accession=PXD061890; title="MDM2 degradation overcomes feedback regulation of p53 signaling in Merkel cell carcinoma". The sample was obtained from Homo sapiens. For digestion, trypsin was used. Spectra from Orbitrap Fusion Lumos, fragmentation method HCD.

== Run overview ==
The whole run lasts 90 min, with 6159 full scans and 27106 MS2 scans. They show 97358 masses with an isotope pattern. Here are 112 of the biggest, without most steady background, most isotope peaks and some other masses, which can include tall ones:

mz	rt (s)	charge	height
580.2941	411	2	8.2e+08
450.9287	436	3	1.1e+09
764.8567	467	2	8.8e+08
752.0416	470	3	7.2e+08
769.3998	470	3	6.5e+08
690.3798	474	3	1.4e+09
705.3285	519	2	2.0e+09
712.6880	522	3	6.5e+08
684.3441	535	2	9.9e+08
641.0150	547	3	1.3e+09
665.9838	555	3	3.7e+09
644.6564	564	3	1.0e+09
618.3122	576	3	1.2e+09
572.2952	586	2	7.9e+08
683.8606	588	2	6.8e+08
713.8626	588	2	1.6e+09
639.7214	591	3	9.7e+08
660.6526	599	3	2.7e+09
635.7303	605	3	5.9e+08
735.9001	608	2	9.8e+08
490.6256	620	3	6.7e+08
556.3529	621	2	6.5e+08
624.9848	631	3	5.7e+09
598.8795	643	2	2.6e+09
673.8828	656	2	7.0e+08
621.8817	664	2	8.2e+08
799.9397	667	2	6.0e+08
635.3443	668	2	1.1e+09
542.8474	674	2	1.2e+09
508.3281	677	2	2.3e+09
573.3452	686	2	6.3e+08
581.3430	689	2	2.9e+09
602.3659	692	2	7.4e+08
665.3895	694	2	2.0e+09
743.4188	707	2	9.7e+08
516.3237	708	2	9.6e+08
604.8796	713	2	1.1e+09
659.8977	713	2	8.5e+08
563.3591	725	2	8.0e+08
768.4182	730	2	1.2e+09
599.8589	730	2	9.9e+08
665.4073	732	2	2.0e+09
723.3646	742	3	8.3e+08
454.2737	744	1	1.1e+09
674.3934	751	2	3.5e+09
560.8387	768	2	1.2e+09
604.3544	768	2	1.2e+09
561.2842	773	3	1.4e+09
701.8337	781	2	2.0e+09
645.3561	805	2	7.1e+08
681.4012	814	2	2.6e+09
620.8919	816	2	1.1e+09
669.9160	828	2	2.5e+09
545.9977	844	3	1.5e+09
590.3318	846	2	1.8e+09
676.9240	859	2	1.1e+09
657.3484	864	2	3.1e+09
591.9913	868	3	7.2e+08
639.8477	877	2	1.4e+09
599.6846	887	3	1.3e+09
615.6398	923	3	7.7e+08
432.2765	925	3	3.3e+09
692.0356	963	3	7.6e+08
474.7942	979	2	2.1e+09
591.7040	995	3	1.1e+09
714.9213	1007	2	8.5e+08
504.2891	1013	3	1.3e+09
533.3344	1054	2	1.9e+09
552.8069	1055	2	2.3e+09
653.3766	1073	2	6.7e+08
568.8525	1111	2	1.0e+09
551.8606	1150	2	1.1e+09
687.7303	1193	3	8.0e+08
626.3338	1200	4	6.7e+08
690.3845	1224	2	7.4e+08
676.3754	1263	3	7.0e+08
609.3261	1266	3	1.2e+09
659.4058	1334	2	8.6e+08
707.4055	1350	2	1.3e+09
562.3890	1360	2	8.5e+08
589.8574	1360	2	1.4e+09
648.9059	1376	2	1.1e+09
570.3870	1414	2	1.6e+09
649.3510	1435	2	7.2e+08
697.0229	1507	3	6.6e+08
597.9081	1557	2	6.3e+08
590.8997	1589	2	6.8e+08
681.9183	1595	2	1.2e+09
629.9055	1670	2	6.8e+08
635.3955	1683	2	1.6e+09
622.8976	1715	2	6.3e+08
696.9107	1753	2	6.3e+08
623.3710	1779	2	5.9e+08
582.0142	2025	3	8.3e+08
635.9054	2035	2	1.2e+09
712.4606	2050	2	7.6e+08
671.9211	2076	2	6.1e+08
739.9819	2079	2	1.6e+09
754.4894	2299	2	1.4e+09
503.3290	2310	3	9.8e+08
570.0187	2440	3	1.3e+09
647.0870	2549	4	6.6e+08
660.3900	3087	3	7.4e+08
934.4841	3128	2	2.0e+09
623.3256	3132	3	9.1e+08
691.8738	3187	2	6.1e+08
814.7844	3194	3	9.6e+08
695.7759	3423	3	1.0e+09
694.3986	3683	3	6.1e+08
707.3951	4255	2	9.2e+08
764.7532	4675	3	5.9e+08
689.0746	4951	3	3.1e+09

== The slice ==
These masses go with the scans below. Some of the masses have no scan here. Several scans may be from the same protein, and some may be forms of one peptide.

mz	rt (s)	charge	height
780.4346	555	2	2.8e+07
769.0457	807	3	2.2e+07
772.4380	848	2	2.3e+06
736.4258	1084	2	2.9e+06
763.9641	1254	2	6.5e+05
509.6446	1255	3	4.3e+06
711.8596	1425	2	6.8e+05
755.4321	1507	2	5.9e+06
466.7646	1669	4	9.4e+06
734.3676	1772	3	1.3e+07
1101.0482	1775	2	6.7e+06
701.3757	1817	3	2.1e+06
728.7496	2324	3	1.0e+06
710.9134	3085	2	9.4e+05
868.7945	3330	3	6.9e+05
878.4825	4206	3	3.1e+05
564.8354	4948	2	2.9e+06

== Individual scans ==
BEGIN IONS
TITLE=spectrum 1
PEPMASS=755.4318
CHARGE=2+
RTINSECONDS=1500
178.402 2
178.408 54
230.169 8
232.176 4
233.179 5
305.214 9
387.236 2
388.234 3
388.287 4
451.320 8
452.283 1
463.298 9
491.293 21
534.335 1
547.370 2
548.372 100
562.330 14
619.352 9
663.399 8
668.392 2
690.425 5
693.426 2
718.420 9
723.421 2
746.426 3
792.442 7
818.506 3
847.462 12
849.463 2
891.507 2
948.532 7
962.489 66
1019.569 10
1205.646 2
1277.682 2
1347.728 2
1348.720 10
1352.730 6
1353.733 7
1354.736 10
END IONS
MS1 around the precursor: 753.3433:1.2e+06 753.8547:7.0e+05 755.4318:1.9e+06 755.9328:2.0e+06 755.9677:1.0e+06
Peak identities: {"y(1) +K(tmtpro)": 451.320, "y(2) +P": 548.372, "y(3) +D": 663.399, "y(4) +E": 792.442, "y(5) +V": 891.507, "y(6) +G": 948.532, "y(7) +A": 1019.569, "b(1) +(tmtpro)-W": 491.293, "b(2) +A": 562.330, "b(3) +G": 619.352, "b(4) +V": 718.420, "b(5) +E": 847.462, "b(6) +D": 962.489, "a(1)": 463.298, "a(2)": 534.335, "a(4)": 690.425, "prec-H2O^2+": 746.426, "tag ion": 305.214}
Suggested sequence: (tmtpro)-WAGVEDPK(tmtpro) 99%
Protein: U3 small nucleolar ribonucleoprotein protein IMP4 (IMP4, Q96G21)

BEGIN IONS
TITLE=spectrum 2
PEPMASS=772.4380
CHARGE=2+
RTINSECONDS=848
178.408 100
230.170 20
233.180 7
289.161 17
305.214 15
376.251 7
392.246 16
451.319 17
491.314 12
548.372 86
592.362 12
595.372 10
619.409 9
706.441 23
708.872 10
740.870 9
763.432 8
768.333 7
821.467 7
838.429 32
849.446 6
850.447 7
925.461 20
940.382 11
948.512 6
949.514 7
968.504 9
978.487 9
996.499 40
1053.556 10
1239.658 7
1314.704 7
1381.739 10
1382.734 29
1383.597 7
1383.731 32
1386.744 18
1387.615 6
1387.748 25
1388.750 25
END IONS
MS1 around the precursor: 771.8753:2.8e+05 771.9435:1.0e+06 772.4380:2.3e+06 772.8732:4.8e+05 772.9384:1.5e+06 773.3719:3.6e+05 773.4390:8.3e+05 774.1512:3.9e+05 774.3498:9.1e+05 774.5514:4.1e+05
Peak identities: {"y(1) +K(tmtpro)": 451.319, "y(2) +P": 548.372, "y(3) +A": 619.409, "y(4) +S": 706.441, "y(5) +D": 821.467, "y(7) +TM": 1053.556, "b(1) +(tmtpro)-S": 392.246, "b(2) +V": 491.314, "b(3) +T": 592.362, "b(5) +MD": 838.429, "b(6) +S": 925.461, "b(7) +A": 996.499, "b(7)-H2O": 978.487, "a(7)": 968.504, "prec-H2O^2+": 763.432, "tag ion": 305.214}
Suggested sequence: (tmtpro)-SVTMDSAPK(tmtpro) 99%
Protein: Intermembrane lipid transfer protein VPS13A (VPS13A, Q96RL7)

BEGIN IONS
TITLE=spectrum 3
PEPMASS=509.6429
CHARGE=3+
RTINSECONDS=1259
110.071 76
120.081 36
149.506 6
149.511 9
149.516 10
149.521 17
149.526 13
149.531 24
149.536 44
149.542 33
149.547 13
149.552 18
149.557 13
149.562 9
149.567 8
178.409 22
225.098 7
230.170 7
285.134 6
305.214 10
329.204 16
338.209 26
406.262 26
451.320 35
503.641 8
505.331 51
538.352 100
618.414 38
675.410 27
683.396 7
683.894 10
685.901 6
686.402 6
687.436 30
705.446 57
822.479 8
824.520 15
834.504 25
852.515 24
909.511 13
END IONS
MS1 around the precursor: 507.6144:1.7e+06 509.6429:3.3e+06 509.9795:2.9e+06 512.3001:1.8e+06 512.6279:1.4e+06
Peak identities: {"y(1) +K(tmtpro)": 451.320, "y(2) +S": 538.352, "y(3) +H": 675.410, "y(3)^2+": 338.209, "y(4) +F": 822.479, "y(5) +S": 909.511, "b(1) +(tmtpro)-T": 406.262, "b(2) +V": 505.331, "b(3) +I": 618.414, "b(4) +S": 705.446, "b(5) +F": 852.515, "y(3)-H2O^2+": 329.204, "b(4)-H2O": 687.436, "b(5)-H2O": 834.504, "a(5)": 824.520, "prec-H2O^3+": 503.641, "int HS": 225.098, "int FH": 285.134, "immonium H": 110.071, "immonium F": 120.081, "tag ion": 305.214}
Suggested sequence: (tmtpro)-TVISFHSK(tmtpro) 99%
Protein: Intermembrane lipid transfer protein VPS13A (VPS13A, Q96RL7)

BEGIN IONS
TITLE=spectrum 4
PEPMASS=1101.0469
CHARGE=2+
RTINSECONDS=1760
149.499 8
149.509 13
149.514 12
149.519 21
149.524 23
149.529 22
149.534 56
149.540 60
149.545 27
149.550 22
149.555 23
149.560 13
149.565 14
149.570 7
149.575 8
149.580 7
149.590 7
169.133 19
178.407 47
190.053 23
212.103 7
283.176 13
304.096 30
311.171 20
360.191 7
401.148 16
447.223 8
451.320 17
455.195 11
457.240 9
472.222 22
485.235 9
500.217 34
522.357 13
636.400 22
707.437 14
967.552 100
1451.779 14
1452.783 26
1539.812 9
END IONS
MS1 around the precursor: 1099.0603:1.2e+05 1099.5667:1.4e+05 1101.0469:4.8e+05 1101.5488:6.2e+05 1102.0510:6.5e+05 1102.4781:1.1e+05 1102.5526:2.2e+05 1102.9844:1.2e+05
Peak identities: {"y(1) +K(tmtpro)": 451.320, "y(2) +A": 522.357, "y(3) +N": 636.400, "y(4) +A": 707.437, "y(6) +PY": 967.552, "y(12)": 1451.779, "b(1) +(ac)-M(ox)": 190.053, "b(2) +N": 304.096, "b(3) +P": 401.148, "b(4) +V": 500.217, "a(4)": 472.222, "int NPV": 311.171, "int PVY": 360.191, "int PVYS": 447.223, "int PGSSGV": 485.235}
Suggested sequence: (ac)-M(ox)NPVYSPGSSGVPYANAK(tmtpro) 99%
Protein: Myelin-associated neurite-outgrowth inhibitor (FAM168B, A1KXE4)

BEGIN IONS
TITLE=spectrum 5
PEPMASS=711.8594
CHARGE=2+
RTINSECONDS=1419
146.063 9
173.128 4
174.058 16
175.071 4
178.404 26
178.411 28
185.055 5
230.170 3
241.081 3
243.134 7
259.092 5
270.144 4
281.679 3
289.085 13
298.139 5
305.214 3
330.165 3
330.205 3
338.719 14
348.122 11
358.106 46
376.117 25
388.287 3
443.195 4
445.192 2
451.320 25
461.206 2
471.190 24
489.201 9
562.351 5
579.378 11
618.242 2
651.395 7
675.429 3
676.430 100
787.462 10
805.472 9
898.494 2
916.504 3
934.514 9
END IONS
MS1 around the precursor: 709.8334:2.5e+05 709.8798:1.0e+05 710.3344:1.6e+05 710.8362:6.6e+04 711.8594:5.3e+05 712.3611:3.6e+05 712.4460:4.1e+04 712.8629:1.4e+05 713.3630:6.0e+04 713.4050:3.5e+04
Peak identities: {"y(1) +K(tmtpro)": 451.320, "y(2) +Q": 579.378, "y(3) +P": 676.430, "y(4) +E": 805.472, "y(5) +E": 934.514, "b(1) +(ac)-M": 174.058, "b(2) +D": 289.085, "b(3) +S": 376.117, "b(4) +L": 489.201, "b(5) +E": 618.242, "y(2)-NH3": 562.351, "y(4)-H2O": 787.462, "y(5)-H2O": 916.504, "b(3)-H2O": 358.106, "b(4)-H2O": 471.190, "a(1)": 146.063, "a(3)": 348.122, "a(4)": 461.206, "int EE-H2O": 241.081, "int LE": 243.134, "int EE": 259.092, "int SLE": 330.165, "int DSLE": 445.192, "tag ion": 305.214}
Suggested sequence: (ac)-MDSLEEPQK(tmtpro) 99%
Protein: Activating transcription factor 7-interacting protein 1 (ATF7IP, Q6VMQ6)

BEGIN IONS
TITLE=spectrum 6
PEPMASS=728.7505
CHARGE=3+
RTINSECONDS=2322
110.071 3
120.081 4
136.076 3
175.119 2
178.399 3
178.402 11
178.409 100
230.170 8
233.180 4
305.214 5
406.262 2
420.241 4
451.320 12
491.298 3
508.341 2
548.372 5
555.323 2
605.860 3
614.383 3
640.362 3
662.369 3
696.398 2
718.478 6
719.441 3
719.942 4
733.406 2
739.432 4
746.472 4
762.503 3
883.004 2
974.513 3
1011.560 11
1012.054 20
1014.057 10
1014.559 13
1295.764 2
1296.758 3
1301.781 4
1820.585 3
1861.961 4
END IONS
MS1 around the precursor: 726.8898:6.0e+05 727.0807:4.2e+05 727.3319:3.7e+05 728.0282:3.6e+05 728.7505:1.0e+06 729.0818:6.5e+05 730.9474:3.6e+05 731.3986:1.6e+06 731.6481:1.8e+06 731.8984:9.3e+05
Peak identities: {"y(1) +K(tmtpro)": 451.320, "y(2) +Y": 614.383, "y(9)^2+": 883.004, "b(1) +(tmtpro)-D": 420.241, "b(3) +IE": 662.369, "b(4) +A": 733.406, "immonium F": 120.081, "immonium Y": 136.076, "tag ion": 305.214}
Suggested sequence: (tmtpro)-DIEAFK(tmtpro)EEYK(tmtpro) 90%
Protein: Intermembrane lipid transfer protein VPS13A (VPS13A, Q96RL7)

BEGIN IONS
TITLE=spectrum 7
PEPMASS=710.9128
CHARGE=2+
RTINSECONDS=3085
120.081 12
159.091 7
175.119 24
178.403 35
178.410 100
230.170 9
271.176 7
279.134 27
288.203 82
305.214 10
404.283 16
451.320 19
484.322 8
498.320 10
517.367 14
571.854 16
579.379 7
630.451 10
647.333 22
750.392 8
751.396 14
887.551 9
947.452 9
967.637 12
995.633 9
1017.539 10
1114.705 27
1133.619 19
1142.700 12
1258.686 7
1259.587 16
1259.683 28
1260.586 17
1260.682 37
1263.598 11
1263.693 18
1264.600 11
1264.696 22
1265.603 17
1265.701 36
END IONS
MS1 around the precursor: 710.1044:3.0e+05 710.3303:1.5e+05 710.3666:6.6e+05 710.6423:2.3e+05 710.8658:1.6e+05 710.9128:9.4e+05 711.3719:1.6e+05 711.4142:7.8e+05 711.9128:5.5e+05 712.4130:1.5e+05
Peak identities: {"y(1) +R": 175.119, "y(2) +L": 288.203, "y(8)": 1017.539, "b(1) +(tmtpro)-V": 404.283, "b(2) +L": 517.367, "b(3) +I": 630.451, "b(5) +QE": 887.551, "b(7) +MD": 1133.619, "y(2)-NH3": 271.176, "tag ion": 305.214}
Suggested sequence: (tmtpro)-VLIQEMDLR 99%
Protein: Intermembrane lipid transfer protein VPS13A (VPS13A, Q96RL7)

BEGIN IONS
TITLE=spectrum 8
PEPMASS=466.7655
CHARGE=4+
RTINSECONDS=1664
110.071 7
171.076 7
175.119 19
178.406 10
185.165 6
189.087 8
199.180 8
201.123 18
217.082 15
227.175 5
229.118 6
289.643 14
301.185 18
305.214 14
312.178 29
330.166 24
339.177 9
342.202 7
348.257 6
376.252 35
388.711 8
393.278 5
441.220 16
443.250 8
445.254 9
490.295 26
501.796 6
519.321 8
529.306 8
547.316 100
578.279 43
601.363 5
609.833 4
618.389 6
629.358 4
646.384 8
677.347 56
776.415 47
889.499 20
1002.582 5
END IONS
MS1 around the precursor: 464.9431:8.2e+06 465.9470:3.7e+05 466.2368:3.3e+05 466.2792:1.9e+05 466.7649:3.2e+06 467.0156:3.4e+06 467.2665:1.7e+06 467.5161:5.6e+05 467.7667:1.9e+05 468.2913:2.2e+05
Peak identities: {"y(1) +R": 175.119, "y(2) +H": 312.178, "y(3) +E": 441.220, "y(4) +H": 578.279, "y(4)^2+": 289.643, "y(5) +V": 677.347, "y(5)^2+": 339.177, "y(6) +V": 776.415, "y(6)^2+": 388.711, "y(7) +L": 889.499, "y(7)^2+": 445.254, "y(8) +L": 1002.582, "y(8)^2+": 501.796, "y(10)^2+ +TD": 609.833, "b(1) +(tmtpro)-A": 376.252, "b(2) +N": 490.295, "b(3) +G": 547.316, "b(4) +V": 646.384, "b(3)-H2O": 529.306, "b(4)-NH3": 629.358, "a(1)": 348.257, "a(3)": 519.321, "a(4)": 618.389, "int TD-CO": 189.087, "int LL-CO": 199.180, "int VT": 201.123, "int TD": 217.082, "int LL": 227.175, "int DL": 229.118, "int TDL": 330.166, "int DLL": 342.202, "int TDLL": 443.250, "immonium H": 110.071, "tag ion": 305.214}
Suggested sequence: (tmtpro)-ANGVTDLLVVHEHR 99%
Protein: U3 small nucleolar ribonucleoprotein protein IMP4 (IMP4, Q96G21)

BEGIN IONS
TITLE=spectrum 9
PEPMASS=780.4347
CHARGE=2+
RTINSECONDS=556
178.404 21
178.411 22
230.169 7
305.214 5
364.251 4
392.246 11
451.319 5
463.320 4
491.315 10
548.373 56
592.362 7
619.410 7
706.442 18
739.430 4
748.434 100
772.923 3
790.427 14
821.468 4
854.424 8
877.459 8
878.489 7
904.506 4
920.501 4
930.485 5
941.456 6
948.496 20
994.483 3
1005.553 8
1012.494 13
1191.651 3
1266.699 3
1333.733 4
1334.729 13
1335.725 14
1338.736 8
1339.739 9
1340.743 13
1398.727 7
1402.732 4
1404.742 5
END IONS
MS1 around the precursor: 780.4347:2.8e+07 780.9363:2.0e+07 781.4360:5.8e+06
Compared with scan 2, this peptide measures about 15.99 Da heavier. Shared peaks include scan 2's b(1), b(2), b(3), y(1), y(2), y(3), y(4) and y(5). Shifted by that mass: that scan's b(5) to 854.424, b(6) to 941.456, b(7) to 1012.494.
Peak identities: {"y(1) +K(tmtpro)": 451.319, "y(2) +P": 548.373, "y(3) +A": 619.410, "y(4) +S": 706.442, "y(5) +D": 821.468, "b(1) +(tmtpro)-S": 392.246, "b(2) +V": 491.315, "b(3) +T": 592.362, "b(5) +M(ox)D": 854.424, "b(6) +S": 941.456, "b(7) +A": 1012.494, "y(6)-CH4SO": 904.506, "y(7)-CH4SO": 1005.553, "b(5)-CH4SO": 790.427, "b(6)-CH4SO": 877.459, "b(7)-CH4SO": 948.496, "b(7)-H2O": 994.483, "a(1)": 364.251, "a(2)": 463.320, "prec-CH4SO^2+": 748.434, "tag ion": 305.214}
Suggested sequence: (tmtpro)-SVTM(ox)DSAPK(tmtpro) 99%
Protein: Intermembrane lipid transfer protein VPS13A (VPS13A, Q96RL7)

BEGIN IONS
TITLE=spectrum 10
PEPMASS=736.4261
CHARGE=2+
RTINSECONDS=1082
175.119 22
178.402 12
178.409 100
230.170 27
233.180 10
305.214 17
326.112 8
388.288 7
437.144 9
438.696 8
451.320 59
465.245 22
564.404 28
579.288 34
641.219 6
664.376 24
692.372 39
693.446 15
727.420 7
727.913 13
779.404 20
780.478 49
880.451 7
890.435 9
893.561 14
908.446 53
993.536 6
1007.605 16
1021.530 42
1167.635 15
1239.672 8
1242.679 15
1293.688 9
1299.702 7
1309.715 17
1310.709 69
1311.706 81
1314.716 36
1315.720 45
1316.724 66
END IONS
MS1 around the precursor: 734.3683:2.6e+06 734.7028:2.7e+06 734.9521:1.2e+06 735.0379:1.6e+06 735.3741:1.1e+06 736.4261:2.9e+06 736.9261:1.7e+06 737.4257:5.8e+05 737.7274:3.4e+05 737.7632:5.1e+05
Peak identities: {"y(1) +K(tmtpro)": 451.320, "y(2) +I": 564.404, "y(3) +E": 693.446, "y(4) +S": 780.478, "y(5) +I": 893.561, "y(6) +N": 1007.605, "b(1) +(tmtpro)-C(cam)": 465.245, "b(2) +N": 579.288, "b(3) +I": 692.372, "b(4) +S": 779.404, "b(5) +E": 908.446, "b(6) +I": 1021.530, "b(5)-H2O": 890.435, "a(3)": 664.376, "a(5)": 880.451, "a(6)": 993.536, "prec-H2O^2+": 727.420, "prec-NH3^2+": 727.913, "tag ion": 305.214}
Suggested sequence: (tmtpro)-C(cam)NISEIK(tmtpro) 99%
Protein: Intermembrane lipid transfer protein VPS13A (VPS13A, Q96RL7)

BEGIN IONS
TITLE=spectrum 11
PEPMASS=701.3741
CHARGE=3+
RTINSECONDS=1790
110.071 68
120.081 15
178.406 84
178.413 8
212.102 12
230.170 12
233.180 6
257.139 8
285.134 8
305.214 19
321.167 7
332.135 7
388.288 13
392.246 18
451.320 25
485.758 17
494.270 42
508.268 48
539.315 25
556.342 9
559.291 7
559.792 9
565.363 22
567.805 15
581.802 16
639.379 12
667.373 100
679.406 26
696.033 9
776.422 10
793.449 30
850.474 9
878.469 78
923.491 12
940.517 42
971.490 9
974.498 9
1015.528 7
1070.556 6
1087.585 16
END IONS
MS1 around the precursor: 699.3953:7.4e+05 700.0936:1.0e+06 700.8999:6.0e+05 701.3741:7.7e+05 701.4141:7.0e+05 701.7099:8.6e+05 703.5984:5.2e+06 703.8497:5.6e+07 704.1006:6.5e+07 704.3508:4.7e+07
Peak identities: {"y(1) +K(tmtpro)": 451.320, "y(2) +N": 565.363, "y(3) +N": 679.406, "y(4) +N": 793.449, "y(5) +F": 940.517, "y(6) +F": 1087.585, "b(1) +(tmtpro)-S": 392.246, "b(2) +F": 539.315, "b(3) +Q": 667.373, "b(5) +PN": 878.469, "b(6) +H": 1015.528, "b(6)^2+": 508.268, "b(7)^2+ +F": 581.802, "y(4)-NH3": 776.422, "y(5)-NH3": 923.491, "y(6)-NH3": 1070.556, "a(3)": 639.379, "a(5)": 850.474, "int PN": 212.102, "int HF-CO": 257.139, "int HF": 285.134, "immonium H": 110.071, "immonium F": 120.081, "tag ion": 305.214}
Suggested sequence: (tmtpro)-SFQPNHFFNNNK(tmtpro) 99%
Protein: Intermembrane lipid transfer protein VPS13A (VPS13A, Q96RL7)

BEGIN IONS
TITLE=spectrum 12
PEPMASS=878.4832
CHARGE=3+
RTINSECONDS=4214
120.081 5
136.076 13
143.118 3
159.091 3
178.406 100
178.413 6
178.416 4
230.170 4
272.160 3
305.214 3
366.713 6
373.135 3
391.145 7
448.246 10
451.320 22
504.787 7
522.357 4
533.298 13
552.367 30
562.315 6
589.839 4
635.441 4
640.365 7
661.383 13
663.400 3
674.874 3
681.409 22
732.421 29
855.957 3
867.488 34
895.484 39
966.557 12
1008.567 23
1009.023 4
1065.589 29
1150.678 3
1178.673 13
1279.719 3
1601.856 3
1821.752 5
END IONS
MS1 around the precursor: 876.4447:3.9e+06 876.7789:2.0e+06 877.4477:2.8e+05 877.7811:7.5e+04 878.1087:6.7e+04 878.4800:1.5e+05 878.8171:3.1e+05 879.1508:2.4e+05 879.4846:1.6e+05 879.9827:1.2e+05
Peak identities: {"y(1) +K(tmtpro)": 451.320, "y(2) +T": 552.367, "y(3) +E": 681.409, "y(4) +W": 867.488, "y(5) +V": 966.557, "b(2) +(tmtpro)-QE": 562.315, "b(3) +V": 661.383, "b(4) +A": 732.421, "b(5) +Y": 895.484, "b(6) +I": 1008.567, "b(7) +G": 1065.589, "b(8) +I": 1178.673, "b(9) +T": 1279.719, "y(3)-H2O": 663.400, "a(8)": 1150.678, "int GIT": 272.160, "int TSSD": 391.145, "immonium Y": 136.076, "immonium W": 159.091, "tag ion": 305.214}
Suggested sequence: (tmtpro)-QEVAYIGITSSDVVWETK(tmtpro) 99%
Protein: Intermembrane lipid transfer protein VPS13A (VPS13A, Q96RL7)

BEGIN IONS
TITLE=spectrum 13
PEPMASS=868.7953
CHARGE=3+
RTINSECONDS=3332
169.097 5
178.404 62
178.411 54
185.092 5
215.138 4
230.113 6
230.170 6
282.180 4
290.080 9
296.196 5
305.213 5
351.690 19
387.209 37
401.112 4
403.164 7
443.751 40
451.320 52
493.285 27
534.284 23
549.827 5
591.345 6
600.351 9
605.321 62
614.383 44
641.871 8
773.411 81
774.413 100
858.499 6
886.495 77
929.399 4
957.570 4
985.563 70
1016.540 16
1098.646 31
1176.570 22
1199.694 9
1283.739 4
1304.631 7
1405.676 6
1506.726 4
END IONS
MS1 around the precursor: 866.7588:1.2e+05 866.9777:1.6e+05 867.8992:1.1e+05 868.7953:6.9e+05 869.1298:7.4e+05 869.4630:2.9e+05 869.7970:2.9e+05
Peak identities: {"y(1) +K(tmtpro)": 451.320, "y(2) +Y": 614.383, "y(3) +C(cam)": 774.413, "y(5) +EI": 1016.540, "y(6) +C(cam)": 1176.570, "y(7) +Q": 1304.631, "y(8) +T": 1405.676, "y(9) +T": 1506.726, "b(2) +(tmtpro)-ND": 534.284, "b(3) +A": 605.321, "b(5) +PA": 773.411, "b(6) +L": 886.495, "b(7) +V": 985.563, "b(8) +I": 1098.646, "b(9) +T": 1199.694, "a(6)": 858.499, "a(7)": 957.570, "int AP": 169.097, "int IT": 215.138, "int TQ": 230.113, "int PAL": 282.180, "int C(cam)E": 290.080, "int C(cam)EI": 403.164, "tag ion": 305.213}
Suggested sequence: (tmtpro)-NDAPALVITTQC(cam)EIC(cam)YK(tmtpro) 99%
Protein: Intermembrane lipid transfer protein VPS13A (VPS13A, Q96RL7)

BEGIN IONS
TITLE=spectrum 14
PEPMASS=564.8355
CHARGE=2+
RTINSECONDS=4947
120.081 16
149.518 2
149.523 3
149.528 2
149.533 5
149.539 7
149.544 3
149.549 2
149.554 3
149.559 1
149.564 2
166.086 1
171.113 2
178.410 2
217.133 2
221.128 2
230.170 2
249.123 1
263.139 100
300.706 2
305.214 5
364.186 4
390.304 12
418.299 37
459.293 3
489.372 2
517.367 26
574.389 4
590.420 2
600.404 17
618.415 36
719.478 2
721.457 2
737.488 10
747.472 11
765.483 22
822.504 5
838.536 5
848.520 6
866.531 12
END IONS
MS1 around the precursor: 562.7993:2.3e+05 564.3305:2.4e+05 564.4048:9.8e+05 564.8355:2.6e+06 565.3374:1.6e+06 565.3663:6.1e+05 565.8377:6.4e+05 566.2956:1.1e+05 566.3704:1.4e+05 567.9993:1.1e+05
Peak identities: {"y(1) +F": 166.086, "y(2) +P": 263.139, "y(3) +T": 364.186, "b(1) +(tmtpro)-I": 418.299, "b(2) +V": 517.367, "b(3) +T": 618.415, "b(4) +F": 765.483, "b(5) +T": 866.531, "b(3)-H2O": 600.404, "b(4)-H2O": 747.472, "b(5)-H2O": 848.520, "a(1)": 390.304, "a(2)": 489.372, "a(3)": 590.420, "a(4)": 737.488, "a(5)": 838.536, "int TF-CO": 221.128, "int TF": 249.123, "immonium F": 120.081, "tag ion": 305.214}
Suggested sequence: (tmtpro)-IVTFTPF 99%
Protein: Intermembrane lipid transfer protein VPS13A (VPS13A, Q96RL7)

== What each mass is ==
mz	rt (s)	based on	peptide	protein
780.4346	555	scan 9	(tmtpro)-SVTM(ox)DSAPK(tmtpro)	VPS13A
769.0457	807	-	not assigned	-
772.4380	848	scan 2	(tmtpro)-SVTMDSAPK(tmtpro)	VPS13A
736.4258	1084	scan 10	(tmtpro)-C(cam)NISEIK(tmtpro)	VPS13A
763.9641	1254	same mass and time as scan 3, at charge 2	(tmtpro)-TVISFHSK(tmtpro)	VPS13A
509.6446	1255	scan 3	(tmtpro)-TVISFHSK(tmtpro)	VPS13A
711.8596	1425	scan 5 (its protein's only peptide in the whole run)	(ac)-MDSLEEPQK(tmtpro)	ATF7IP (rests on one peptide)
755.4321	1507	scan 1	(tmtpro)-WAGVEDPK(tmtpro)	IMP4
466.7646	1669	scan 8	(tmtpro)-ANGVTDLLVVHEHR	IMP4
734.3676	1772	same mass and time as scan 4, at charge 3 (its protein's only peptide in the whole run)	(ac)-M(ox)NPVYSPGSSGVPYANAK(tmtpro)	FAM168B (rests on one peptide)
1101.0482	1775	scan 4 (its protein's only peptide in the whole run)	(ac)-M(ox)NPVYSPGSSGVPYANAK(tmtpro)	FAM168B (rests on one peptide)
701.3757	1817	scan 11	(tmtpro)-SFQPNHFFNNNK(tmtpro)	VPS13A
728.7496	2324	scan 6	(tmtpro)-DIEAFK(tmtpro)EEYK(tmtpro)	VPS13A
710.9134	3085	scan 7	(tmtpro)-VLIQEMDLR	VPS13A
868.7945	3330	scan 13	(tmtpro)-NDAPALVITTQC(cam)EIC(cam)YK(tmtpro)	VPS13A
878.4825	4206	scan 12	(tmtpro)-QEVAYIGITSSDVVWETK(tmtpro)	VPS13A
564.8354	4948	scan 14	(tmtpro)-IVTFTPF	VPS13A

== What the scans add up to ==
- Scans 1 and 8: 2 peptides of U3 small nucleolar ribonucleoprotein protein IMP4 (IMP4, Q96G21). These scans cover residues 77-84 and 130-143 of its 291 residues.
- Scans 2, 3, 6, 7, 9, 10, 11, 12, 13 and 14: 9 peptides of Intermembrane lipid transfer protein VPS13A (VPS13A, Q96RL7). These scans cover residues 1070-1076, 1572-1588, 1831-1838, 2247-2258, 2308-2314, 2542-2559, 2673-2681, 2706-2714 and 2744-2753 of its 3174 residues.